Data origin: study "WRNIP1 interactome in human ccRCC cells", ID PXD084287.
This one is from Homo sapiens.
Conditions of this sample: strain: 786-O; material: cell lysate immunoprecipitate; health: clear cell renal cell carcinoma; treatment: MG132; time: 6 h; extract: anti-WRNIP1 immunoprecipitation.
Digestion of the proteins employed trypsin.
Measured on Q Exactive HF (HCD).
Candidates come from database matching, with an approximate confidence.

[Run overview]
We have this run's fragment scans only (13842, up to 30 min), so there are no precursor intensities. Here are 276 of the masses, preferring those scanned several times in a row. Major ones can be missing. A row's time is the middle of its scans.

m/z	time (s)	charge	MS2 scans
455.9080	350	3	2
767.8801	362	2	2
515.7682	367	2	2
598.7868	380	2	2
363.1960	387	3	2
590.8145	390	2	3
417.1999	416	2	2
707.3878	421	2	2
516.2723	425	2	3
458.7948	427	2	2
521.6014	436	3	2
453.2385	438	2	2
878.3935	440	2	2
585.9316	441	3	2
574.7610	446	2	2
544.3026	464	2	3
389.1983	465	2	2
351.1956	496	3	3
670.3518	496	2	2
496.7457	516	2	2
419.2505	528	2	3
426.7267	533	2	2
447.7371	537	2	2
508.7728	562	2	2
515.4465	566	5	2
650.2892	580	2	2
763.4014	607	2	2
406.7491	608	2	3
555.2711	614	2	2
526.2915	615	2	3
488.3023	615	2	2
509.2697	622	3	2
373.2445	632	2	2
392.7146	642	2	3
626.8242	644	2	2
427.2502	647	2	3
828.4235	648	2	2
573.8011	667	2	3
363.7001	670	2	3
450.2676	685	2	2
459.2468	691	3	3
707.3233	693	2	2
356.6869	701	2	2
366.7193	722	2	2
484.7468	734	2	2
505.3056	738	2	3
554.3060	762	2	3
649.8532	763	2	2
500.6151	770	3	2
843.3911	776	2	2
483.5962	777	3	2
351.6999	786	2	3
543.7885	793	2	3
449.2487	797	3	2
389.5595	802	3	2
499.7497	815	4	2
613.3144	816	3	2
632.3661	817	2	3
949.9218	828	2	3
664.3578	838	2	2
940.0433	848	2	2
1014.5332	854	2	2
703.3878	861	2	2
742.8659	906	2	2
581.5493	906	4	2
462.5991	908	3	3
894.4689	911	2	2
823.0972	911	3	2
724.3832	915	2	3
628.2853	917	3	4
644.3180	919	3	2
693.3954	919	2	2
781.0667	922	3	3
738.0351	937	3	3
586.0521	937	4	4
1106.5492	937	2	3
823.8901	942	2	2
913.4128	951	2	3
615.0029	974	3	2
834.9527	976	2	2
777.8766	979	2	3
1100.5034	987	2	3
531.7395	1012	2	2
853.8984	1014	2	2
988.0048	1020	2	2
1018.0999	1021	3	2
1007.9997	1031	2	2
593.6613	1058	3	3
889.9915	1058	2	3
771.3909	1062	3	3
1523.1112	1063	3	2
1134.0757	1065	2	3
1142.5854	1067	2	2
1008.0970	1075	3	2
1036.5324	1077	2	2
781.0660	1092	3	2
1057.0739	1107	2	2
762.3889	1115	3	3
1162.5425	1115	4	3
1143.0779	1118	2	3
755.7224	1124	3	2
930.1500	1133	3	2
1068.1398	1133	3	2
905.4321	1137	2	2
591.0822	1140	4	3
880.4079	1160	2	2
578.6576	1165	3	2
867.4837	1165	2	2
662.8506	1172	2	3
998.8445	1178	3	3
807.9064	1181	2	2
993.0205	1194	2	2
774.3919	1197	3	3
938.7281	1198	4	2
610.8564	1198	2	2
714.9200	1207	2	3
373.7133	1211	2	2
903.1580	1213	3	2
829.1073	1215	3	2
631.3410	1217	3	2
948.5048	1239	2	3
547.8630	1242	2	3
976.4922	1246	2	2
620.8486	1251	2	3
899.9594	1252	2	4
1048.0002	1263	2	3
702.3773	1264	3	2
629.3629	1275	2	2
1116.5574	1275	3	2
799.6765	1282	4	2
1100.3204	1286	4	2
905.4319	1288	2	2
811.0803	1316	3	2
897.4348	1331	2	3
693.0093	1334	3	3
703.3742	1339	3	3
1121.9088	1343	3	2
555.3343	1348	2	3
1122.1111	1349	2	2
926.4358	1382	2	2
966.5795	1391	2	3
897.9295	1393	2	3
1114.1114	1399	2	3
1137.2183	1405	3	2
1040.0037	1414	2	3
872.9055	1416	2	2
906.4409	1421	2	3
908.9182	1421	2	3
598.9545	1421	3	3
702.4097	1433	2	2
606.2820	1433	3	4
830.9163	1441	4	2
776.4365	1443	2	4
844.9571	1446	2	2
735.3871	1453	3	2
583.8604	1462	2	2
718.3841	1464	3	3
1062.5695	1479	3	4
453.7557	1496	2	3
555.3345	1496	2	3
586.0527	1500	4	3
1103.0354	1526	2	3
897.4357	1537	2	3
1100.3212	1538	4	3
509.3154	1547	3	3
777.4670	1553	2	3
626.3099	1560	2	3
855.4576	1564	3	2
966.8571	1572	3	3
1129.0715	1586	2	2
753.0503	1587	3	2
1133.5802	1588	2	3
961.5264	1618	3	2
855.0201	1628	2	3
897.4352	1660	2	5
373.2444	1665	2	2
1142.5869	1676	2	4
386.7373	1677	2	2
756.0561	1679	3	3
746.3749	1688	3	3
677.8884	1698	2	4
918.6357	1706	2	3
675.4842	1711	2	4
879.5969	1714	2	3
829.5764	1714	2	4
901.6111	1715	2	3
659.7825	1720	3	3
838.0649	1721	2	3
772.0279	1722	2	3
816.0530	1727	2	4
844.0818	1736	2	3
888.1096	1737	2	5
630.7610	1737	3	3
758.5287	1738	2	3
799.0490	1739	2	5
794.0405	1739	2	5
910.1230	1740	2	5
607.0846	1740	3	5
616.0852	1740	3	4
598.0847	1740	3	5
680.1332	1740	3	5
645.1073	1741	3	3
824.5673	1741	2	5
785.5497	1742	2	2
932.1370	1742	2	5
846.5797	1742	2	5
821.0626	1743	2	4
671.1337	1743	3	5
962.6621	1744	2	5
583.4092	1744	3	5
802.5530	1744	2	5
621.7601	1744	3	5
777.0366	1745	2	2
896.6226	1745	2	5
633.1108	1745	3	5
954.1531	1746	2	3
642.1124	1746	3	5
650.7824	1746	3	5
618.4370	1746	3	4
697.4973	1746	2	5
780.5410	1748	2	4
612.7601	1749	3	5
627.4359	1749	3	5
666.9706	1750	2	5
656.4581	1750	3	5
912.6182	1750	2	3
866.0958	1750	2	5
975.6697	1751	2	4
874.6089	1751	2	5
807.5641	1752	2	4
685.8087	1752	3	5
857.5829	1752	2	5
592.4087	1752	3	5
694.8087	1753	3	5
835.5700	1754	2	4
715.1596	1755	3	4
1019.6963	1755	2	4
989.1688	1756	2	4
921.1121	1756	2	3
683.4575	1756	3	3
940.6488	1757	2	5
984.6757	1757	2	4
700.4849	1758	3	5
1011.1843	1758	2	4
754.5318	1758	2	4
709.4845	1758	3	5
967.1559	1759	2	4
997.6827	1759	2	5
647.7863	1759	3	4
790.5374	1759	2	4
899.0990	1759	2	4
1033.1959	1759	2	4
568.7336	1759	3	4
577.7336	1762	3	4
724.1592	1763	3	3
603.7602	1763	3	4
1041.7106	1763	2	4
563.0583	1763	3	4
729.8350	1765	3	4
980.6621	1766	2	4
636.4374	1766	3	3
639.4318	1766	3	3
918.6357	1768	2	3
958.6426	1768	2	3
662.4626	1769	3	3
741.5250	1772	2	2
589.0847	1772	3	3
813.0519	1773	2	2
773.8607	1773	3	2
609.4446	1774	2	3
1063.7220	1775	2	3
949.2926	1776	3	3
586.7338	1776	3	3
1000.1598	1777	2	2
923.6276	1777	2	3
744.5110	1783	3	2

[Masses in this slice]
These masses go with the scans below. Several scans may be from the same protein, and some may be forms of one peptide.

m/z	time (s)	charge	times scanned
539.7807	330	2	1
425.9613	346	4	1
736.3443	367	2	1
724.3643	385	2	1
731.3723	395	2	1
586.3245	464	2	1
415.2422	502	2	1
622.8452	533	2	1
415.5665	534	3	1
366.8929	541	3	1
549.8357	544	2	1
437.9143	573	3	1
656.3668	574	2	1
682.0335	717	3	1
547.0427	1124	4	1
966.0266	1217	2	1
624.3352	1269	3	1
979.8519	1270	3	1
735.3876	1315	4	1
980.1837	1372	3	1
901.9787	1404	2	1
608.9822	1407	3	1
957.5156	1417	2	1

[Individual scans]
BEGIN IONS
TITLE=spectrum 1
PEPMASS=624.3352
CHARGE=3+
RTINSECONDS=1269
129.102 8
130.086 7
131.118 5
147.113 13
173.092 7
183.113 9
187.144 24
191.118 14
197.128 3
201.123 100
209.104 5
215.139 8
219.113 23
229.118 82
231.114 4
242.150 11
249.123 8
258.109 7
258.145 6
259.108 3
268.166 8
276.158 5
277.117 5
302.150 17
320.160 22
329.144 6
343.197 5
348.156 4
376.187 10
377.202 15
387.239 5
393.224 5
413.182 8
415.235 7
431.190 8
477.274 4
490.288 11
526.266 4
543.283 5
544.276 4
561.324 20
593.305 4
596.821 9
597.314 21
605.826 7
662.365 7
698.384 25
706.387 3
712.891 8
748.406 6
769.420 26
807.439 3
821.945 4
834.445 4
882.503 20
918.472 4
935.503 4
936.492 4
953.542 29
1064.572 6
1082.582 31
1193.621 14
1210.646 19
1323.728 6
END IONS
Identified fragments: 147.113 (y1), 276.158 (y2), 377.202 (y3), 490.288 (y4), 561.324 (y5), 698.384 (y6), 769.420 (y7), 882.503 (y8), 953.542 (y9), 477.274 (y9(2+)), 1082.582 (y10), 1210.646 (y11), 605.826 (y11(2+)), 1323.728 (y12), 662.365 (y12(2+)), 712.891 (y13(2+)), 748.406 (y14(2+)), 821.945 (y15(2+)), 229.118 (b2), 376.187 (b3), 129.102 (y1-H2O), 130.086 (y1-NH3), 258.145 (y2-H2O), 1064.572 (y10-H2O), 1193.621 (y11-NH3), 596.821 (y11-H2O(2+)), 597.314 (y11-NH3(2+)), 201.123 (a2), 173.092 (int. AT), 187.144 (int. TL-CO), 191.118 (int. FA-CO), 197.128 (int. TL-H2O), 209.104 (int. AH), 215.139 (int. TL), 219.113 (int. FA), 242.150 (int. LQ), 249.123 (int. EF-CO), 258.109 (int. QE), 259.108 (int. EF-H2O), 277.117 (int. EF), 302.150 (int. FAT-H2O), 320.160 (int. FAT), 329.144 (int. QEA), 343.197 (int. TLQ), 348.156 (int. EFA), 393.224 (int. ALAH)
Proposed peptide: VEFATLQEALAHALTEK (99%)
Protein: Nuclear mitotic apparatus protein 1 (NUMA1, Q14980)

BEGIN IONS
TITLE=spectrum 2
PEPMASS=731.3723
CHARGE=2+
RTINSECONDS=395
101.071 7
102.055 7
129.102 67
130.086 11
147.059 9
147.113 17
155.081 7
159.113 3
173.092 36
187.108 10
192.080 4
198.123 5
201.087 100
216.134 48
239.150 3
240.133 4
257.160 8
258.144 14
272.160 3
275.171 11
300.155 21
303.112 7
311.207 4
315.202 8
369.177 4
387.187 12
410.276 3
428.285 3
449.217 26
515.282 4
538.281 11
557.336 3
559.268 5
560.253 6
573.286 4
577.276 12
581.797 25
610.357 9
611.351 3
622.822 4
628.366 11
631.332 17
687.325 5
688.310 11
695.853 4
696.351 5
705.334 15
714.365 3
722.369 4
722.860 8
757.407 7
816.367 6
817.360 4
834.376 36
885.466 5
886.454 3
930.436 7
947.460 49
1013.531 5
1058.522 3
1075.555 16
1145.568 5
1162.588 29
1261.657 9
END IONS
Identified fragments: 147.113 (y1), 275.171 (y2), 449.217 (y3), 577.276 (y4), 705.334 (y5), 834.376 (y6), 947.460 (y7), 1075.555 (y8), 538.281 (y8(2+)), 1162.588 (y9), 581.797 (y9(2+)), 1261.657 (y10), 631.332 (y10(2+)), 695.853 (y11(2+)), 201.087 (b2), 300.155 (b3), 387.187 (b4), 515.282 (b5), 628.366 (b6), 757.407 (b7), 885.466 (b8), 1013.531 (b9), 129.102 (y1-H2O), 130.086 (y1-NH3), 257.160 (y2-H2O), 258.144 (y2-NH3), 559.268 (y4-H2O), 560.253 (y4-NH3), 688.310 (y5-NH3), 816.367 (y6-H2O), 930.436 (y7-NH3), 1058.522 (y8-NH3), 1145.568 (y9-NH3), 573.286 (y9-NH3(2+)), 622.822 (y10-NH3(2+)), 369.177 (b4-H2O), 610.357 (b6-H2O), 173.092 (a2), 272.160 (a3), 722.369 (p-H2O(2+)), 722.860 (p-NH3(2+)), 159.113 (int. VS-CO), 187.108 (int. VS), 198.123 (int. SK-H2O), 216.134 (int. SK), 303.112 (int. QC[Propionamide]), 315.202 (int. VSK), 428.285 (int. VSKL), 101.071 (immonium Q), 102.055 (immonium E), 696.351 (y11(2+)+i)
Proposed peptide: AEVSKLEQQC[Propionamide]QK (90%)
Protein: Nuclear mitotic apparatus protein 1 (NUMA1, Q14980)

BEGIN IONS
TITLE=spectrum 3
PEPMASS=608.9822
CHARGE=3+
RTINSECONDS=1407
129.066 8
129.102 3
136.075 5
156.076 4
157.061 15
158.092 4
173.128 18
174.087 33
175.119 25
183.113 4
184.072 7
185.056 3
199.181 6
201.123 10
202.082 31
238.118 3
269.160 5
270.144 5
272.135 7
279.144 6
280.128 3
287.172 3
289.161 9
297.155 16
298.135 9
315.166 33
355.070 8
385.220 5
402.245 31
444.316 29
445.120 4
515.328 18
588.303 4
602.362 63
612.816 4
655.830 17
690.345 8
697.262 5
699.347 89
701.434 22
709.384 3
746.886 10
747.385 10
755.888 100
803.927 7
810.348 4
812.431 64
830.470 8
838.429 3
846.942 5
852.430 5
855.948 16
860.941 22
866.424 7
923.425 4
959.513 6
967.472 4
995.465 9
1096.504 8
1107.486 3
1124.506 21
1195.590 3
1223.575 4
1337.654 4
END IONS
Identified fragments: 175.119 (y1), 289.161 (y2), 402.245 (y3), 515.328 (y4), 602.362 (y5), 701.434 (y6), 830.470 (y7), 959.513 (y8), 655.830 (y11(2+)), 699.347 (y12(2+)), 755.888 (y13(2+)), 812.431 (y14(2+)), 855.948 (y15(2+)), 202.082 (b2), 315.166 (b3), 866.424 (b8), 995.465 (b9), 1124.506 (b10), 1223.575 (b11), 158.092 (y1-NH3), 272.135 (y2-NH3), 385.220 (y3-NH3), 690.345 (y12-H2O(2+)), 746.886 (y13-H2O(2+)), 846.942 (y15-H2O(2+)), 184.072 (b2-H2O), 185.056 (b2-NH3), 297.155 (b3-H2O), 1107.486 (b10-NH3), 174.087 (a2), 287.172 (a3), 838.429 (a8), 967.472 (a9), 173.128 (int. SL-CO), 183.113 (int. SL-H2O), 201.123 (int. SL), 747.385 (y13-H2O(2+)+i)
Proposed peptide: NSLISSLEEEVSILNR with a sodium ion in place of a proton (+21.982 Da) (unlocalised) (90%)
Protein: Nuclear mitotic apparatus protein 1 (NUMA1, Q14980)

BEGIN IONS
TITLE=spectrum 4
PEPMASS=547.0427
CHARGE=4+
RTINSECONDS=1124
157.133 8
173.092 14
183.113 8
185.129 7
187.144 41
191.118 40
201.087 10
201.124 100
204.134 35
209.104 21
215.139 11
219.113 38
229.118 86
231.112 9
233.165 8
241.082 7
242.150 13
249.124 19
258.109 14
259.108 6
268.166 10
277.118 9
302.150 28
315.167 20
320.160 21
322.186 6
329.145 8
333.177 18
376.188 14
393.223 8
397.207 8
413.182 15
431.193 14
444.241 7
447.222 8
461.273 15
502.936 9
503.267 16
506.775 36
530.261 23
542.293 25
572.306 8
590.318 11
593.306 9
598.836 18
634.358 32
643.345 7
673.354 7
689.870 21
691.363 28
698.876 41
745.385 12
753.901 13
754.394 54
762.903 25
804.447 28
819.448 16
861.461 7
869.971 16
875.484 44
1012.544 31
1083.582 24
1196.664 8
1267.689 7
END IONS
Compared with scan 1, this peptide measures about 314.16 Da heavier. Recurring here: scan 1's b2 and b3. Moved by the same mass: scan 1's y1 to 461.273 (y4 here), y2 to 590.318 (y5 here), y3 to 691.363 (y6 here), y4 to 804.447 (y7 here), y5 to 875.484 (y8 here).
Identified fragments: 204.134 (y2), 333.177 (y3), 461.273 (y4), 590.318 (y5), 691.363 (y6), 804.447 (y7), 875.484 (y8), 1012.544 (y9), 506.775 (y9(2+)), 1083.582 (y10), 542.293 (y10(2+)), 1196.664 (y11), 598.836 (y11(2+)), 634.358 (y12(2+)), 698.876 (y13(2+)), 762.903 (y14(2+)), 819.448 (y15(2+)), 869.971 (y16(2+)), 229.118 (b2), 376.188 (b3), 447.222 (b4), 315.167 (y3-H2O), 572.306 (y5-H2O), 673.354 (y6-H2O), 689.870 (y13-H2O(2+)), 753.901 (y14-H2O(2+)), 754.394 (y14-NH3(2+)), 861.461 (y16-NH3(2+)), 530.261 (b5-H2O), 643.345 (b6-H2O), 201.124 (a2), 157.133 (int. AL-CO), 173.092 (int. AT), 185.129 (int. AL), 187.144 (int. TL-CO), 191.118 (int. FA-CO), 201.087 (int. EA), 209.104 (int. AH), 215.139 (int. TL), 219.113 (int. FA), 242.150 (int. LQ), 249.124 (int. EF-CO), 258.109 (int. QE), 259.108 (int. EF-H2O), 277.118 (int. EF), 302.150 (int. FAT-H2O), 320.160 (int. FAT), 322.186 (int. LAH), 329.145 (int. QEA), 393.223 (int. ALAH)
Proposed peptide: VEFATLQEALAHALTEKEGK (99%)
Protein: Nuclear mitotic apparatus protein 1 (NUMA1, Q14980)

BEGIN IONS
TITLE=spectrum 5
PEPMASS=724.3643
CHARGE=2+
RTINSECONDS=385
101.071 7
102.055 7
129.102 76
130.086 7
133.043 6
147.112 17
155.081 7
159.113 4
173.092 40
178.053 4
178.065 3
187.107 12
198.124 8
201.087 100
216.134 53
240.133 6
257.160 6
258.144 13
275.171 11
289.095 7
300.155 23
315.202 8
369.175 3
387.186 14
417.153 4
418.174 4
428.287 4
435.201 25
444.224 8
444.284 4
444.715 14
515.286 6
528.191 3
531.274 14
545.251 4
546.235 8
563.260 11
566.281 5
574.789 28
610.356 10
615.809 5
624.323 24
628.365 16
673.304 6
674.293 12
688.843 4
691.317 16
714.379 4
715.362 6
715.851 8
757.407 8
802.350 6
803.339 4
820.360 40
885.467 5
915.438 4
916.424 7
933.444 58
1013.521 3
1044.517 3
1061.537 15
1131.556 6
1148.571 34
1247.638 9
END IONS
Against scan 2, this peptide measures about 14.02 Da lighter. The peaks in common include scan 2's b4, b5, b6, b7, b8, b9, y1 and y2. Shifted by that mass: scan 2's y3 to 435.201, y4 to 563.260, y5 to 691.317, y6 to 820.360, y7 to 933.444.
Identified fragments: 147.112 (y1), 275.171 (y2), 435.201 (y3), 563.260 (y4), 691.317 (y5), 820.360 (y6), 933.444 (y7), 1061.537 (y8), 531.274 (y8(2+)), 1148.571 (y9), 574.789 (y9(2+)), 1247.638 (y10), 624.323 (y10(2+)), 688.843 (y11(2+)), 201.087 (b2), 300.155 (b3), 387.186 (b4), 515.286 (b5), 628.365 (b6), 757.407 (b7), 885.467 (b8), 1013.521 (b9), 129.102 (y1-H2O), 130.086 (y1-NH3), 257.160 (y2-H2O), 258.144 (y2-NH3), 418.174 (y3-NH3), 545.251 (y4-H2O), 546.235 (y4-NH3), 674.293 (y5-NH3), 802.350 (y6-H2O), 803.339 (y6-NH3), 915.438 (y7-H2O), 916.424 (y7-NH3), 1044.517 (y8-NH3), 566.281 (y9-NH3(2+)), 615.809 (y10-NH3(2+)), 369.175 (b4-H2O), 610.356 (b6-H2O), 173.092 (a2), 715.362 (p-H2O(2+)), 715.851 (p-NH3(2+)), 159.113 (int. VS-CO), 187.107 (int. VS), 198.124 (int. SK-H2O), 216.134 (int. SK), 289.095 (int. QC[Carbamidomethyl]), 315.202 (int. VSK), 417.153 (int. QQC[Carbamidomethyl]), 428.287 (int. VSKL), 101.071 (immonium Q), 102.055 (immonium E), 133.043 (immonium C(cam))
Proposed peptide: AEVSKLEQQC[Carbamidomethyl]QK (99%)
Protein: Nuclear mitotic apparatus protein 1 (NUMA1, Q14980)

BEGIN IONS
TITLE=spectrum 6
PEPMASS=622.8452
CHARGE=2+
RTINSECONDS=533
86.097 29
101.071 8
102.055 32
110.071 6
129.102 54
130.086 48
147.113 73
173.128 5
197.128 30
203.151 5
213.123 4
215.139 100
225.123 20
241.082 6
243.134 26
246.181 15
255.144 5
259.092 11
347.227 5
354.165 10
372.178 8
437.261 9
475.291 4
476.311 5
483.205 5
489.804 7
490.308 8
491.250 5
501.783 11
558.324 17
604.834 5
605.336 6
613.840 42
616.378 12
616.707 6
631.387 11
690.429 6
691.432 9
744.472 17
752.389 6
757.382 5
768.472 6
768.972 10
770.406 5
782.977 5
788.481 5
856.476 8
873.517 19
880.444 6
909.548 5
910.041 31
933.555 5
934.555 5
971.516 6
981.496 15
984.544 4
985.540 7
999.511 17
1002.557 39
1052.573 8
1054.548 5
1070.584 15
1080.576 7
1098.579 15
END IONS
Identified fragments: 147.113 (y1), 246.181 (y2), 347.227 (y3), 475.291 (y4), 631.387 (y5), 744.472 (y6), 873.517 (y7), 437.261 (y7(2+)), 1002.557 (y8), 501.783 (y8(2+)), 558.324 (y9(2+)), 243.134 (b2), 372.178 (b3), 770.406 (b6), 999.511 (b8), 1098.579 (b9), 129.102 (y1-H2O), 130.086 (y1-NH3), 984.544 (y8-H2O), 225.123 (b2-H2O), 354.165 (b3-H2O), 483.205 (b4-H2O), 752.389 (b6-H2O), 880.444 (b7-H2O), 981.496 (b8-H2O), 491.250 (b8-H2O(2+)), 1080.576 (b9-H2O), 102.055 (a1), 215.139 (a2), 971.516 (a8), 1070.584 (a9), 613.840 (p-H2O(2+)), 241.082 (int. EE-H2O), 259.092 (int. EE), 86.097 (immonium L/I), 101.071 (immonium Q)
Proposed peptide: ELEELRQTVK (99%)
Protein: Nuclear mitotic apparatus protein 1 (NUMA1, Q14980)

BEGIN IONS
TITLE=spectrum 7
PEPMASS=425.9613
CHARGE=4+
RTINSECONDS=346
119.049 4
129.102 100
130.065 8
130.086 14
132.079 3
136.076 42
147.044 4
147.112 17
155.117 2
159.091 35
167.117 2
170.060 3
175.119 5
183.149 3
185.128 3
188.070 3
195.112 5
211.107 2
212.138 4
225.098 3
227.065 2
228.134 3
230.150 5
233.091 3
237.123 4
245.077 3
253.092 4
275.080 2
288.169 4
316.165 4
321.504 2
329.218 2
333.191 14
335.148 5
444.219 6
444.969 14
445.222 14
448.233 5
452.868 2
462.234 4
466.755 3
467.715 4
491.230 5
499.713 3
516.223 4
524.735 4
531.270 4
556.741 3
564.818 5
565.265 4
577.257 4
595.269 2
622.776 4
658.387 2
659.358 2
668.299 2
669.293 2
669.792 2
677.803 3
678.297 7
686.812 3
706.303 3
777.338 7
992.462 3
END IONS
Identified fragments: 147.112 (y1), 333.191 (y2), 462.234 (y3), 577.257 (y4), 706.303 (y5), 777.338 (y6), 992.462 (y8), 565.265 (y9(2+)), 622.776 (y10(2+)), 686.812 (y11(2+)), 491.230 (y12(3+)), 230.150 (b2), 329.218 (b3), 237.123 (b6(3+)), 129.102 (y1-H2O), 130.086 (y1-NH3), 316.165 (y2-NH3), 444.219 (y3-H2O), 677.803 (y11-H2O(2+)), 678.297 (y11-NH3(2+)), 212.138 (b2-H2O), 159.091 (immonium W)
Proposed peptide: TKVQDHSKAEDEWK (99%)
Protein: Nuclear mitotic apparatus protein 1 (NUMA1, Q14980)

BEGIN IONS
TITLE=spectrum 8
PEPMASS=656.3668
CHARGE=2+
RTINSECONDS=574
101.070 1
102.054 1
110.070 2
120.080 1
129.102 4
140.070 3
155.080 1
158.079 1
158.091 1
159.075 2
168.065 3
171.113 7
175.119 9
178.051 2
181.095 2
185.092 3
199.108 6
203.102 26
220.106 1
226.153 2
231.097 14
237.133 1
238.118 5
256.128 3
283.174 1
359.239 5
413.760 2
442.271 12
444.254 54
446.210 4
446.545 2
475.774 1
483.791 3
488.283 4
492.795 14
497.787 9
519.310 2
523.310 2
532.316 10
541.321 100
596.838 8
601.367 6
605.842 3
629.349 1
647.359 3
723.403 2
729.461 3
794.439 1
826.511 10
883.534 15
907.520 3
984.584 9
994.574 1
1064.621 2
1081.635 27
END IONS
Identified fragments: 175.119 (y1), 359.239 (y3), 488.283 (y4), 601.367 (y5), 729.461 (y6), 826.511 (y7), 413.760 (y7(2+)), 883.534 (y8), 442.271 (y8(2+)), 984.584 (y9), 492.795 (y9(2+)), 1081.635 (y10), 541.321 (y10(2+)), 605.842 (y11(2+)), 231.097 (b2), 158.091 (y1-NH3), 483.791 (y9-H2O(2+)), 532.316 (y10-H2O(2+)), 596.838 (y11-H2O(2+)), 203.102 (a2), 647.359 (p-H2O(2+)), 155.080 (int. GP), 159.075 (int. TG), 171.113 (int. PT-CO), 181.095 (int. PT-H2O), 199.108 (int. PT), 226.153 (int. PK), 238.118 (int. PTG-H2O), 256.128 (int. PTG), 283.174 (int. GPK), 102.054 (immonium E)
Proposed peptide: TEPTGPKLEALR (99%)
Protein: Nuclear mitotic apparatus protein 1 (NUMA1, Q14980)

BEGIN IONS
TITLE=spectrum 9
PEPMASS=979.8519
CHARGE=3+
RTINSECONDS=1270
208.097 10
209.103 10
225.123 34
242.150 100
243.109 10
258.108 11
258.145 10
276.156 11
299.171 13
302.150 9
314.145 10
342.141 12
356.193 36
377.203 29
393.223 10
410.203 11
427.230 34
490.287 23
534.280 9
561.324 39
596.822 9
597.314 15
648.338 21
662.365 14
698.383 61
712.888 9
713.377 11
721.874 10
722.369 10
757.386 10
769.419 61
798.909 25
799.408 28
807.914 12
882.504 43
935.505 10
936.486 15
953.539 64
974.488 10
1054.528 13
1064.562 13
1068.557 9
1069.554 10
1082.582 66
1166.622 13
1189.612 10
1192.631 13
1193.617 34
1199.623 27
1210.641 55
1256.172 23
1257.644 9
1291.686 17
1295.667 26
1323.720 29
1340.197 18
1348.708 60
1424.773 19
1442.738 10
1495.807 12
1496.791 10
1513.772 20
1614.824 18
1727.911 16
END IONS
Compared with scan 1, the neutral mass is about 1066.55 Da heavier. Recurring here: that scan's y7, y8, y9, y10, y11, y12, y12(2+) and y13(2+). Shifted by that mass: that scan's b2 to 1295.667 (b11 here), b3 to 1442.738 (b12 here).
Identified fragments: 276.156 (y2), 377.203 (y3), 490.287 (y4), 561.324 (y5), 698.383 (y6), 769.419 (y7), 882.504 (y8), 953.539 (y9), 1082.582 (y10), 1210.641 (y11), 1323.720 (y12), 662.365 (y12(2+)), 1424.773 (y13), 712.888 (y13(2+)), 1495.807 (y14), 1199.623 (y21(2+)), 1256.172 (y22(2+)), 1291.686 (y23(2+)), 1348.708 (y24(2+)), 242.150 (b2), 356.193 (b3), 427.230 (b4), 534.280 (b9(2+)), 1166.622 (b10), 1295.667 (b11), 648.338 (b11(2+)), 1442.738 (b12), 721.874 (b12(2+)), 1513.772 (b13), 757.386 (b13(2+)), 1614.824 (b14), 807.914 (b14(2+)), 1727.911 (b15), 258.145 (y2-H2O), 1192.631 (y11-H2O), 1193.617 (y11-NH3), 596.822 (y11-H2O(2+)), 597.314 (y11-NH3(2+)), 1069.554 (y19-NH3(2+)), 1340.197 (y24-NH3(2+)), 225.123 (b2-NH3), 410.203 (b4-NH3), 798.909 (b14-H2O(2+)), 799.408 (b14-NH3(2+)), 209.103 (int. AH), 243.109 (int. QN), 258.108 (int. EQ), 299.171 (int. NAL), 314.145 (int. QNA), 393.223 (int. ALAH), 722.369 (b12(2+)+i)
Proposed peptide: LQNALNEQRVEFATLQEALAHALTEK (99%)
Protein: Nuclear mitotic apparatus protein 1 (NUMA1, Q14980)

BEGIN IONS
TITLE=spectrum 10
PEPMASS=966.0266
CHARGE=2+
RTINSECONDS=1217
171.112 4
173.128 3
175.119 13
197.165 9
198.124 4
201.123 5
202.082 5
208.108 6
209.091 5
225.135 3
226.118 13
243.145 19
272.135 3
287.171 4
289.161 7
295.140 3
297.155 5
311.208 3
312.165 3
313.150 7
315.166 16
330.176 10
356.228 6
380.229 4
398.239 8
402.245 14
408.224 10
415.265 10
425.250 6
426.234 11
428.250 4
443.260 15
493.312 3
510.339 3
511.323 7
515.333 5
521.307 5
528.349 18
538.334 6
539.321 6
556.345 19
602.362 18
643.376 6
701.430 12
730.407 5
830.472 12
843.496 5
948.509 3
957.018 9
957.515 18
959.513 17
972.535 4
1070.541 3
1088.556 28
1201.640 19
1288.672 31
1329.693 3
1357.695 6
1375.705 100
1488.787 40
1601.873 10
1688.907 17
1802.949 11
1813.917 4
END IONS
Against scan 3, the neutral mass is about 106.11 Da heavier. The peaks in common include scan 3's y1, y2, y3, y4, y5, y6, y7 and y8. Shifted by that mass: scan 3's b8 to 972.535 (b9 here), b11 to 1329.693 (b12 here).
Identified fragments: 175.119 (y1), 289.161 (y2), 402.245 (y3), 515.333 (y4), 602.362 (y5), 701.430 (y6), 830.472 (y7), 959.513 (y8), 1088.556 (y9), 1201.640 (y10), 1288.672 (y11), 1375.705 (y12), 1488.787 (y13), 1601.873 (y14), 1688.907 (y15), 1802.949 (y16), 243.145 (b2), 330.176 (b3), 443.260 (b4), 556.345 (b5), 643.376 (b6), 730.407 (b7), 843.496 (b8), 972.535 (b9), 1329.693 (b12), 272.135 (y2-NH3), 1070.541 (y9-H2O), 1357.695 (y12-H2O), 225.135 (b2-H2O), 226.118 (b2-NH3), 312.165 (b3-H2O), 313.150 (b3-NH3), 425.250 (b4-H2O), 426.234 (b4-NH3), 538.334 (b5-H2O), 539.321 (b5-NH3), 415.265 (a4), 528.349 (a5), 957.018 (p-H2O(2+)), 957.515 (p-NH3(2+)), 173.128 (int. SL-CO), 201.123 (int. SL), 202.082 (int. NS), 297.155 (int. NSL-H2O), 315.166 (int. NSL), 428.250 (int. NSLI)
Proposed peptide: KNSLISSLEEEVSILNR (99%)
Protein: Nuclear mitotic apparatus protein 1 (NUMA1, Q14980)

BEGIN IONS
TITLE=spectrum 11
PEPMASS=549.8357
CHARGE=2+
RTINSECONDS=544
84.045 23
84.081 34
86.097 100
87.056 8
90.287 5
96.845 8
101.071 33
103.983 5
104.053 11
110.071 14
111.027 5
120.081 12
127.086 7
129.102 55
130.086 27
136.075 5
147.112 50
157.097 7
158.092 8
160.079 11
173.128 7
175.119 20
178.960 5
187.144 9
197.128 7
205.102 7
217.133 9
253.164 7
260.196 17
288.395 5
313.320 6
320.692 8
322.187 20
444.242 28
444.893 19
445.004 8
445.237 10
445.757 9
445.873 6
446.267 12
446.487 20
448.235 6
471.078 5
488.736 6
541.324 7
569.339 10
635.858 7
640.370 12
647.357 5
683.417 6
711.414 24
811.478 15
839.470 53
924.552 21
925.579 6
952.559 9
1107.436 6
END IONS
Identified fragments: 147.112 (y1), 260.196 (y2), 569.339 (b5), 640.370 (b6), 320.692 (b6(2+)), 711.414 (b7), 839.470 (b8), 952.559 (b9), 129.102 (y1-H2O), 130.086 (y1-NH3), 253.164 (b2-NH3), 683.417 (a7), 811.478 (a8), 541.324 (p-NH3(2+)), 84.045 (immonium E-H2O), 84.081 (immonium K-NH3), 86.097 (immonium L/I), 101.071 (immonium Q)
Proposed peptide: LRGLEAAQIK (98%)
Protein: Nuclear mitotic apparatus protein 1 (NUMA1, Q14980)

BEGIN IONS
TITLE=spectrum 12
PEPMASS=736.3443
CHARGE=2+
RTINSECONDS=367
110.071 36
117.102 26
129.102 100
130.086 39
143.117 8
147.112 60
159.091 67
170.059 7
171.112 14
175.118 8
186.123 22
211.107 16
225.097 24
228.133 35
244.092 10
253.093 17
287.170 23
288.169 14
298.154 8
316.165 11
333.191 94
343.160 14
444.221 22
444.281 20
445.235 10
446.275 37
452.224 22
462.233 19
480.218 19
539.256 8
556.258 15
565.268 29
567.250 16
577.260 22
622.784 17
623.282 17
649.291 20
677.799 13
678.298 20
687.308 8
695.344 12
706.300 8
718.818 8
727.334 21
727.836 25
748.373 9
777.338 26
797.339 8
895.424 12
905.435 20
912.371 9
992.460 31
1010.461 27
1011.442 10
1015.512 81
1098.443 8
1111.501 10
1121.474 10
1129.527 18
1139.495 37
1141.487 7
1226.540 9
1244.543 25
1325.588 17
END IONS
Compared with scan 7, this peptide measures about 229.14 Da lighter. The peaks in common include scan 7's y2, y3, y4, y5, y6, y8, y9(2+) and y10(2+).
Identified fragments: 147.112 (y1), 333.191 (y2), 462.233 (y3), 577.260 (y4), 706.300 (y5), 777.338 (y6), 905.435 (y7), 992.460 (y8), 1129.527 (y9), 565.268 (y9(2+)), 1244.543 (y10), 622.784 (y10(2+)), 228.133 (b2), 343.160 (b3), 480.218 (b4), 567.250 (b5), 695.344 (b6), 895.424 (b8), 1139.495 (b10), 129.102 (y1-H2O), 130.086 (y1-NH3), 316.165 (y2-NH3), 444.221 (y3-H2O), 1111.501 (y9-H2O), 556.258 (y9-H2O(2+)), 1226.540 (y10-H2O), 677.799 (y11-H2O(2+)), 678.298 (y11-NH3(2+)), 211.107 (b2-NH3), 748.373 (b7-H2O), 1121.474 (b10-H2O), 452.224 (a4), 539.256 (a5), 727.334 (p-H2O(2+)), 727.836 (p-NH3(2+)), 225.097 (int. HS), 244.092 (int. QD), 253.093 (int. DH), 287.170 (int. SKA), 110.071 (immonium H), 159.091 (immonium W), 623.282 (y10(2+)+i)
Proposed peptide: VQDHSKAEDEWK (99%)
Protein: Nuclear mitotic apparatus protein 1 (NUMA1, Q14980)

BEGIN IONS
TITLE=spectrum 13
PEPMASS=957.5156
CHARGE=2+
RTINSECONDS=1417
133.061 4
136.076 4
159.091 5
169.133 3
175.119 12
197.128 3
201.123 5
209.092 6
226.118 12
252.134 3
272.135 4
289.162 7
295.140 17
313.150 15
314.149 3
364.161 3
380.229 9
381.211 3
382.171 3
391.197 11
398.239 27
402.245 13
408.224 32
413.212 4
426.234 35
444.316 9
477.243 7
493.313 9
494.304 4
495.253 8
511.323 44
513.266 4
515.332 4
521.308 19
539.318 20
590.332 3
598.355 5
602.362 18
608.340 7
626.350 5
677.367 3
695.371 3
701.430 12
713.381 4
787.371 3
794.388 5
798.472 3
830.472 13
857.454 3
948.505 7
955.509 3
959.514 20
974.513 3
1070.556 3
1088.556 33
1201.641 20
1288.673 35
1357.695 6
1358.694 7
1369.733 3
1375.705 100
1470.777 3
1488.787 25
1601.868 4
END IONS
Identified fragments: no ion series assigned
Proposed peptide: no reliable match

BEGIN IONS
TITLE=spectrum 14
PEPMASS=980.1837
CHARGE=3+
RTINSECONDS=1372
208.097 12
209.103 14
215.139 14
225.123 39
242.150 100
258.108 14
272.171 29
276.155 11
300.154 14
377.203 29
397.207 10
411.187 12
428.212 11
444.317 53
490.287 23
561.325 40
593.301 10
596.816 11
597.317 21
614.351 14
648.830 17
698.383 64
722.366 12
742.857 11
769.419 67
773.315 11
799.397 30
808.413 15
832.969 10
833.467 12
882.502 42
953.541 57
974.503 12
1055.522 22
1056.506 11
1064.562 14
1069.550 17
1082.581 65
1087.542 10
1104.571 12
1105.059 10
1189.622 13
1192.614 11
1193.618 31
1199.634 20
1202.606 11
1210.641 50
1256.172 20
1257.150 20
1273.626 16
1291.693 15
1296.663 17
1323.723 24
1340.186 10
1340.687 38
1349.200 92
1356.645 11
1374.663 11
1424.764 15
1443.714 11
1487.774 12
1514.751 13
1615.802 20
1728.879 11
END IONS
Against scan 9, this peptide measures about 1.00 Da heavier. The peaks in common include scan 9's y9, y10, y11, y12, y13, y21(2+), y22(2+) and y23(2+). Shifted by that mass, divided by the ion's charge: scan 9's b11 to 1296.663, b11(2+) to 648.830, b12 to 1443.714, b12(2+) to 722.366, b13 to 1514.751.
Identified fragments: 276.155 (y2), 377.203 (y3), 490.287 (y4), 561.325 (y5), 698.383 (y6), 769.419 (y7), 882.502 (y8), 953.541 (y9), 1082.581 (y10), 1210.641 (y11), 1323.723 (y12), 1424.764 (y13), 1199.634 (y21(2+)), 1256.172 (y22(2+)), 1291.693 (y23(2+)), 1349.200 (y24(2+)), 242.150 (b2), 428.212 (b4), 1296.663 (b11), 648.830 (b11(2+)), 1443.714 (b12), 722.366 (b12(2+)), 1514.751 (b13), 1615.802 (b14), 808.413 (b14(2+)), 1728.879 (b15), 1189.622 (b21(2+)), 1064.562 (y10-H2O), 1192.614 (y11-H2O), 1193.618 (y11-NH3), 596.816 (y11-H2O(2+)), 597.317 (y11-NH3(2+)), 1069.550 (y19-NH3(2+)), 1340.186 (y24-H2O(2+)), 1340.687 (y24-NH3(2+)), 225.123 (b2-NH3), 411.187 (b4-NH3), 799.397 (b14-H2O(2+)), 974.503 (p-NH3(3+)), 209.103 (int. AH), 215.139 (int. TL), 258.108 (int. EQ), 300.154 (int. N[Deamidated]AL)
Proposed peptide: LQN[Deamidated]ALNEQRVEFATLQEALAHALTEK (98%)
Protein: Nuclear mitotic apparatus protein 1 (NUMA1, Q14980)

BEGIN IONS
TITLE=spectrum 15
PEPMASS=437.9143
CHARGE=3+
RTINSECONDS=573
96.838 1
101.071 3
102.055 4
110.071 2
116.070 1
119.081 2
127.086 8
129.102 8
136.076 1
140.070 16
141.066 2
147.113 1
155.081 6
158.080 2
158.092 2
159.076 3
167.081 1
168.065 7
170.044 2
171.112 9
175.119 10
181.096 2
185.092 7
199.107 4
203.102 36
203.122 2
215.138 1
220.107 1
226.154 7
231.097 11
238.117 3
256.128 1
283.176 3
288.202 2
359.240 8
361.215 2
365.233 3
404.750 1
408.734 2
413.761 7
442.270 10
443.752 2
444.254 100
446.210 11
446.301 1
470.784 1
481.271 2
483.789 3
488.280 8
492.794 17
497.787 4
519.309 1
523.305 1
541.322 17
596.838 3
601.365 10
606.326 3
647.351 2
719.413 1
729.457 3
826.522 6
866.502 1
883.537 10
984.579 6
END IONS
Same neutral mass as scan 8, at another charge and at about the same time. The peaks in common include scan 8's y6, y7, y7(2+), y8, y8(2+), y9, y9(2+) and y10(2+).
Identified fragments: 175.119 (y1), 288.202 (y2), 359.240 (y3), 488.280 (y4), 601.365 (y5), 729.457 (y6), 365.233 (y6(2+)), 826.522 (y7), 413.761 (y7(2+)), 883.537 (y8), 442.270 (y8(2+)), 984.579 (y9), 492.794 (y9(2+)), 541.322 (y10(2+)), 361.215 (y10(3+)), 231.097 (b2), 158.092 (y1-NH3), 404.750 (y7-H2O(2+)), 866.502 (y8-NH3), 483.789 (y9-H2O(2+)), 596.838 (y11-H2O(2+)), 203.102 (a2), 127.086 (int. GP-CO), 141.066 (int. TG-H2O), 155.081 (int. GP), 159.076 (int. TG), 171.112 (int. PT-CO), 181.096 (int. PT-H2O), 199.107 (int. PT), 226.154 (int. PK), 238.117 (int. PTG-H2O), 256.128 (int. PTG), 283.176 (int. GPK), 102.055 (immonium E)
Proposed peptide: TEPTGPKLEALR (99%)
Protein: Nuclear mitotic apparatus protein 1 (NUMA1, Q14980)

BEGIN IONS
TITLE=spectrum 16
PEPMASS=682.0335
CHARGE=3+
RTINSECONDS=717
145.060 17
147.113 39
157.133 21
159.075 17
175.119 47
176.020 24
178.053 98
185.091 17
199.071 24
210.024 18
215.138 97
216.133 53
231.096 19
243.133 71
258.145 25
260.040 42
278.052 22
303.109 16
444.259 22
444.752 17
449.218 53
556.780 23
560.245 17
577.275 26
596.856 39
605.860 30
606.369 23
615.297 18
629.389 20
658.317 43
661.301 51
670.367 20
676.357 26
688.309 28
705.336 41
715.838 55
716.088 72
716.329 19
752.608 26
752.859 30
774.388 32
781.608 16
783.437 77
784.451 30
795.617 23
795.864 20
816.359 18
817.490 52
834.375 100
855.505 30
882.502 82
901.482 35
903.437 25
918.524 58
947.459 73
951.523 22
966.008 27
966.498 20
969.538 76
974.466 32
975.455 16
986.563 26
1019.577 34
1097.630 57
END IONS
Compared with scan 2, the neutral mass is about 582.35 Da heavier. Shared peaks include scan 2's y1, y3, y4, y5, y6 and y7. Moved by the same mass: that scan's b2 to 783.437 (b7 here), b3 to 882.502 (b8 here), b4 to 969.538 (b9 here), b5 to 1097.630 (b10 here).
Identified fragments: 147.113 (y1), 449.218 (y3), 577.275 (y4), 705.336 (y5), 834.375 (y6), 947.459 (y7), 901.482 (y15(2+)), 966.008 (y16(2+)), 243.133 (b2), 783.437 (b7), 882.502 (b8), 969.538 (b9), 1097.630 (b10), 605.860 (b11(2+)), 258.145 (y2-NH3), 560.245 (y4-NH3), 688.309 (y5-NH3), 816.359 (y6-H2O), 951.523 (b9-H2O), 596.856 (b11-H2O(2+)), 215.138 (a2), 676.357 (p-NH3(3+)), 216.133 (int. SK), 303.109 (int. QC[Propionamide])
Proposed peptide: LEALRAEVSKLEQQC[Propionamide]QK (75%)
Protein: Nuclear mitotic apparatus protein 1 (NUMA1, Q14980), if the peptide is right

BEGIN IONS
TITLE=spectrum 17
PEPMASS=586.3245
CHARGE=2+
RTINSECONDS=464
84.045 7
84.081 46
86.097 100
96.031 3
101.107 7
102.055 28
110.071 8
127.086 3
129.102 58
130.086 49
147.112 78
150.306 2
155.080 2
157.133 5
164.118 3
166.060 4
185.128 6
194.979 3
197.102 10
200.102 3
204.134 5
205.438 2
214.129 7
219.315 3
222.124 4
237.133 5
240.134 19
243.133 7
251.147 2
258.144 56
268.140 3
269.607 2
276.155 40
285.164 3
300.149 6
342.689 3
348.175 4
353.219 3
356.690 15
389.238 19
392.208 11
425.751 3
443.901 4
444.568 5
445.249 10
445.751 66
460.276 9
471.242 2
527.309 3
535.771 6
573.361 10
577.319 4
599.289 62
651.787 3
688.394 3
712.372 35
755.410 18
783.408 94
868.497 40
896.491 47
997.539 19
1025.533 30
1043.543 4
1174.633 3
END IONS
Identified fragments: 147.112 (y1), 276.155 (y2), 389.238 (y3), 460.276 (y4), 573.361 (y5), 214.129 (b2), 285.164 (b3), 599.289 (b6), 300.149 (b6(2+)), 712.372 (b7), 356.690 (b7(2+)), 783.408 (b8), 392.208 (b8(2+)), 896.491 (b9), 1025.533 (b10), 129.102 (y1-H2O), 130.086 (y1-NH3), 258.144 (y2-H2O), 197.102 (b2-NH3), 268.140 (b3-NH3), 348.175 (b7-NH3(2+)), 755.410 (a8), 868.497 (a9), 997.539 (a10), 577.319 (p-H2O(2+)), 157.133 (int. LA-CO), 185.128 (int. LA), 200.102 (int. AQ), 243.133 (int. LE), 84.045 (immonium E-H2O), 84.081 (immonium K-NH3), 86.097 (immonium L/I), 101.107 (immonium K), 102.055 (immonium E)
Proposed peptide: GRAQADLALEK (99%)
Protein: Nuclear mitotic apparatus protein 1 (NUMA1, Q14980)

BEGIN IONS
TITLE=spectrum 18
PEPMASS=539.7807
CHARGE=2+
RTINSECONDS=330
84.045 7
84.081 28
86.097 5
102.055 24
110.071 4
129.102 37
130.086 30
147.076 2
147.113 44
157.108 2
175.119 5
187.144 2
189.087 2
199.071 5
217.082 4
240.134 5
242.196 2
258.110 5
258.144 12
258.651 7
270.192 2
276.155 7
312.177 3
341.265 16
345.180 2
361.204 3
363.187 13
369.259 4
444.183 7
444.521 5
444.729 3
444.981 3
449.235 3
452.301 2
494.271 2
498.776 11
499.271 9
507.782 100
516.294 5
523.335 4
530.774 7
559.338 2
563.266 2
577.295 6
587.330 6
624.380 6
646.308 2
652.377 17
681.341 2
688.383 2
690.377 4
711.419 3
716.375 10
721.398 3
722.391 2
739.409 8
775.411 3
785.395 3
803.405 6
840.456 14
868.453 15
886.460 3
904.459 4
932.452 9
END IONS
Identified fragments: 147.113 (y1), 276.155 (y2), 363.187 (y3), 563.266 (y5), 270.192 (b2), 369.259 (b3), 516.294 (b4), 258.651 (b4(2+)), 587.330 (b5), 716.375 (b6), 803.405 (b7), 932.452 (b8), 129.102 (y1-H2O), 130.086 (y1-NH3), 258.144 (y2-H2O), 345.180 (y3-H2O), 646.308 (y6-CH4SO), 452.301 (b4-CH4SO), 499.271 (b4-NH3), 523.335 (b5-CH4SO), 652.377 (b6-CH4SO), 739.409 (b7-CH4SO), 785.395 (b7-H2O), 868.453 (b8-CH4SO), 242.196 (a2), 341.265 (a3), 559.338 (a5), 688.383 (a6), 775.411 (a7), 904.459 (a8), 507.782 (p-CH4SO(2+)), 530.774 (p-H2O(2+)), 84.045 (immonium E-H2O), 84.081 (immonium K-NH3), 86.097 (immonium L/I), 102.055 (immonium E)
Proposed peptide: RLVM[Oxidation]AESEK (99%)
Protein: Nuclear mitotic apparatus protein 1 (NUMA1, Q14980)

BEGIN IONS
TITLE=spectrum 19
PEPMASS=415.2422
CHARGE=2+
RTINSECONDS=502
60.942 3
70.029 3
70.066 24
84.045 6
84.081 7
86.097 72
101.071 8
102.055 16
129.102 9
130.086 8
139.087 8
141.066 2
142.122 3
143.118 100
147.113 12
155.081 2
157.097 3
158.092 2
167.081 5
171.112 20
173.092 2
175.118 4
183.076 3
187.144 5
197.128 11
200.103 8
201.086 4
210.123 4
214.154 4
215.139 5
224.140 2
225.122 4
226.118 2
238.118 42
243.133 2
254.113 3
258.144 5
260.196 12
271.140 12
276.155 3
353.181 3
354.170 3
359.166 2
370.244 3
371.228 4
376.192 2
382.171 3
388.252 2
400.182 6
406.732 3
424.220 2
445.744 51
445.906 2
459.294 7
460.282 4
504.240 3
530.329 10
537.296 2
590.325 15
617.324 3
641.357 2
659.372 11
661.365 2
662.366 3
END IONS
Identified fragments: 147.113 (y1), 260.196 (y2), 388.252 (y3), 459.294 (y4), 530.329 (y5), 659.372 (y6), 171.112 (b2), 129.102 (y1-H2O), 130.086 (y1-NH3), 370.244 (y3-H2O), 371.228 (y3-NH3), 641.357 (y6-H2O), 353.181 (b4-H2O), 424.220 (b5-H2O), 143.118 (a2), 406.732 (p-NH3(2+)), 173.092 (int. EA-CO), 183.076 (int. EA-H2O), 200.103 (int. AQ), 201.086 (int. EA), 215.139 (int. LE-CO), 225.122 (int. LE-H2O), 243.133 (int. LE), 271.140 (int. AAQ), 400.182 (int. EAAQ), 84.045 (immonium E-H2O), 84.081 (immonium K-NH3), 86.097 (immonium L/I), 101.071 (immonium Q), 102.055 (immonium E)
Proposed peptide: GLEAAQIK (99%)
Protein: Nuclear mitotic apparatus protein 1 (NUMA1, Q14980)

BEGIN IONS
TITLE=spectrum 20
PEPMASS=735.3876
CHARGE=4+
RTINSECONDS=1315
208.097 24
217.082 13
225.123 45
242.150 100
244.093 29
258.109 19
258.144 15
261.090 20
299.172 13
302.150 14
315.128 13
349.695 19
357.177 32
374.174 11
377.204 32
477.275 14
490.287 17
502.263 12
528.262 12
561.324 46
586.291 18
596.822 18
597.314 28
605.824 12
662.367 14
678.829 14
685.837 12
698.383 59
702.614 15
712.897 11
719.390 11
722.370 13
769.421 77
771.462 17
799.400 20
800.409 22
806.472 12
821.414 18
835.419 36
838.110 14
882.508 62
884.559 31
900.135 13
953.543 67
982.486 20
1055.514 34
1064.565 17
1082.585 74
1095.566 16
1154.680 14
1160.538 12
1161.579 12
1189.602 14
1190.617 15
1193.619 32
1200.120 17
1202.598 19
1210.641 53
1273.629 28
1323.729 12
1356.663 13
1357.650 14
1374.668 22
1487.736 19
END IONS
The same neutral mass as scan 14, at another charge. Recurring here: scan 14's y5, y6, y7, y8, y9, y10, y11 and y12.
Identified fragments: 377.204 (y3), 490.287 (y4), 561.324 (y5), 698.383 (y6), 349.695 (y6(2+)), 769.421 (y7), 882.508 (y8), 953.543 (y9), 477.275 (y9(2+)), 1082.585 (y10), 1210.641 (y11), 605.824 (y11(2+)), 1323.729 (y12), 662.367 (y12(2+)), 712.897 (y13(2+)), 242.150 (b2), 357.177 (b3), 722.370 (b12(2+)), 1189.602 (b21(2+)), 258.144 (y2-H2O), 1064.565 (y10-H2O), 1193.619 (y11-NH3), 596.822 (y11-H2O(2+)), 597.314 (y11-NH3(2+)), 1190.617 (y21-H2O(2+)), 225.123 (b2-NH3), 799.400 (b14-H2O(2+)), 244.093 (int. QN[Deamidated]), 258.109 (int. EQ), 299.172 (int. ALN), 315.128 (int. QN[Deamidated]A)
Proposed peptide: LQN[Deamidated]ALNEQRVEFATLQEALAHALTEK (75%); LQNALN[Deamidated]EQRVEFATLQEALAHALTEK (15%)
Protein: Nuclear mitotic apparatus protein 1 (NUMA1, Q14980)

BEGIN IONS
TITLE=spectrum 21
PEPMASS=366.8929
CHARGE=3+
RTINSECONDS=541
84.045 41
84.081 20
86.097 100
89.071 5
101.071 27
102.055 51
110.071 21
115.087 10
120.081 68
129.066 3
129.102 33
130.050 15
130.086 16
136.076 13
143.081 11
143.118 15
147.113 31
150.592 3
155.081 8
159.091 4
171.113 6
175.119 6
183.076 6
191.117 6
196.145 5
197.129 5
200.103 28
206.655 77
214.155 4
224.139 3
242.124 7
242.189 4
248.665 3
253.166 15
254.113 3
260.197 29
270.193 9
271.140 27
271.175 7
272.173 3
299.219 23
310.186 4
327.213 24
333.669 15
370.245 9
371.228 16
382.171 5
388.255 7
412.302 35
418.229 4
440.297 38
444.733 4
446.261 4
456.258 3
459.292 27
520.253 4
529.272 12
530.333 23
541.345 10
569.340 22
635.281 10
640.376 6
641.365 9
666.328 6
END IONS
Same neutral mass as scan 11, in a different charge state and at about the same time. The peaks in common include scan 11's b5, b6, y1 and y2.
Identified fragments: 147.113 (y1), 260.197 (y2), 388.255 (y3), 459.292 (y4), 530.333 (y5), 270.193 (b2), 327.213 (b3), 440.297 (b4), 569.340 (b5), 640.376 (b6), 129.102 (y1-H2O), 130.086 (y1-NH3), 370.245 (y3-H2O), 371.228 (y3-NH3), 641.365 (y6-H2O), 253.166 (b2-NH3), 310.186 (b3-NH3), 299.219 (a3), 412.302 (a4), 541.345 (a5), 271.140 (int. AAQ), 456.258 (int. RGLE), 84.045 (immonium E-H2O), 84.081 (immonium K-NH3), 86.097 (immonium L/I), 101.071 (immonium Q), 102.055 (immonium E)
Proposed peptide: LRGLEAAQIK (99%)
Protein: Nuclear mitotic apparatus protein 1 (NUMA1, Q14980)

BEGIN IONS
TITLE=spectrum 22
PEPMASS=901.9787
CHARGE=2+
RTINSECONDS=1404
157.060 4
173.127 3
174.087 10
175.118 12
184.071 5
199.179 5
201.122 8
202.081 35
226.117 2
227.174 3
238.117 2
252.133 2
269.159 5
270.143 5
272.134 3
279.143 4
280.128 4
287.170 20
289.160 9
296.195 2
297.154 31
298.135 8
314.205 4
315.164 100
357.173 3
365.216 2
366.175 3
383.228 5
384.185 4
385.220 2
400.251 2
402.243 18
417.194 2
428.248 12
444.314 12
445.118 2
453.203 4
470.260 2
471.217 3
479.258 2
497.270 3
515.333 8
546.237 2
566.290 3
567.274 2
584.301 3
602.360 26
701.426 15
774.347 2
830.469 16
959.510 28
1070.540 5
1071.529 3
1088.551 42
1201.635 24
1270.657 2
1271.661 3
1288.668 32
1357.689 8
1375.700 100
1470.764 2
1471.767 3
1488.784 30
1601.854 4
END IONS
Compared with scan 3, the neutral mass is about 21.98 Da lighter. Recurring here: scan 3's y1, y2, y3, y4, y5, y6, y7 and y8.
Identified fragments: 175.118 (y1), 289.160 (y2), 402.243 (y3), 515.333 (y4), 602.360 (y5), 701.426 (y6), 830.469 (y7), 959.510 (y8), 1088.551 (y9), 1201.635 (y10), 1288.668 (y11), 1375.700 (y12), 1488.784 (y13), 1601.854 (y14), 202.081 (b2), 315.164 (b3), 428.248 (b4), 272.134 (y2-NH3), 385.220 (y3-NH3), 1070.540 (y9-H2O), 1071.529 (y9-NH3), 1270.657 (y11-H2O), 1357.689 (y12-H2O), 1470.764 (y13-H2O), 1471.767 (y13-NH3), 184.071 (b2-H2O), 297.154 (b3-H2O), 298.135 (b3-NH3), 497.270 (b5-H2O), 584.301 (b6-H2O), 174.087 (a2), 287.170 (a3), 400.251 (a4), 173.127 (int. SL-CO), 199.179 (int. LI-CO), 201.122 (int. SL), 227.174 (int. LI), 296.195 (int. SLI-H2O), 314.205 (int. SLI), 417.194 (int. SSLE), 1271.661 (y11-H2O+i)
Proposed peptide: NSLISSLEEEVSILNR (99%)
Protein: Nuclear mitotic apparatus protein 1 (NUMA1, Q14980)

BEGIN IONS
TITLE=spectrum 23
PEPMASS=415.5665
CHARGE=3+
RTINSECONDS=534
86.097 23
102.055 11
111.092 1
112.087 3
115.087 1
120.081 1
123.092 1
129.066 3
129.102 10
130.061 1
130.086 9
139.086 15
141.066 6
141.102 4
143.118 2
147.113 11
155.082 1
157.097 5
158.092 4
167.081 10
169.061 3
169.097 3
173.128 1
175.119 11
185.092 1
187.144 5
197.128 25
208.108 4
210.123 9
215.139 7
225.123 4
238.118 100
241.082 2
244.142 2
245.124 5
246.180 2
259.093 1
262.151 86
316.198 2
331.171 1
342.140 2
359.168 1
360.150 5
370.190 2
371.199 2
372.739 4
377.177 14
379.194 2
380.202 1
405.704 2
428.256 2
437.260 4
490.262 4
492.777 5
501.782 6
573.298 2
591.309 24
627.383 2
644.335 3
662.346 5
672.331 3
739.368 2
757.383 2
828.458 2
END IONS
The same neutral mass as scan 6, at another charge and at about the same time. The peaks in common include scan 6's y1, y2, y7(2+) and y8(2+).
Identified fragments: 147.113 (y1), 246.180 (y2), 316.198 (y5(2+)), 372.739 (y6(2+)), 437.260 (y7(2+)), 501.782 (y8(2+)), 129.102 (y1-H2O), 130.086 (y1-NH3), 428.256 (y7-H2O(2+)), 492.777 (y8-H2O(2+)), 225.123 (b2-H2O), 102.055 (a1), 215.139 (a2), 86.097 (immonium L/I), 112.087 (immonium R-NH3)
Proposed peptide: ELEELRQTVK (99%)
Protein: Nuclear mitotic apparatus protein 1 (NUMA1, Q14980)

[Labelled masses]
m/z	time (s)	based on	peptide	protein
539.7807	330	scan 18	RLVM[Oxidation]AESEK	NUMA1
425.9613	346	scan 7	TKVQDHSKAEDEWK	NUMA1
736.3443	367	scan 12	VQDHSKAEDEWK	NUMA1
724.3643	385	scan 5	AEVSKLEQQC[Carbamidomethyl]QK	NUMA1
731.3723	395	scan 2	AEVSKLEQQC[Propionamide]QK	NUMA1
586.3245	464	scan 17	GRAQADLALEK	NUMA1
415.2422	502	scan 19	GLEAAQIK	NUMA1
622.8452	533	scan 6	ELEELRQTVK	NUMA1
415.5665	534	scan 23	ELEELRQTVK	NUMA1
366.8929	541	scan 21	LRGLEAAQIK	NUMA1
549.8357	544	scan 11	LRGLEAAQIK	NUMA1
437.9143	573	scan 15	TEPTGPKLEALR	NUMA1
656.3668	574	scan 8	TEPTGPKLEALR	NUMA1
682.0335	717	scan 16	LEALRAEVSKLEQQC[Propionamide]QK (uncertain)	NUMA1, if the peptide is right
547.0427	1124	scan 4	VEFATLQEALAHALTEKEGK	NUMA1
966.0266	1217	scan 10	KNSLISSLEEEVSILNR	NUMA1
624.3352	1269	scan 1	VEFATLQEALAHALTEK	NUMA1
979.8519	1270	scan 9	LQNALNEQRVEFATLQEALAHALTEK	NUMA1
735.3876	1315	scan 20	LQN[Deamidated]ALNEQRVEFATLQEALAHALTEK (site uncertain)	NUMA1
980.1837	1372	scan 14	LQN[Deamidated]ALNEQRVEFATLQEALAHALTEK	NUMA1
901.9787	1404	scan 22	NSLISSLEEEVSILNR	NUMA1
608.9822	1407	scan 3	NSLISSLEEEVSILNR with a sodium ion in place of a proton (+21.982 Da) (unlocalised)	NUMA1
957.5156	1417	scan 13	unknown	-

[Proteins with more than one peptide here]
- Scans 1, 2, 3, 4, 5, 6, 7, 8, 9, 10, 11, 12, 14, 15, 17, 18, 19, 20, 21, 22 and 23: 14 peptides of Nuclear mitotic apparatus protein 1 (NUMA1, Q14980). These scans cover residues 1014-1024, 1034-1062, 1069-1088, 1115-1138, 1197-1210, 1223-1239 and 1253-1261 of its 2115 residues. Scan 16 may belong here too.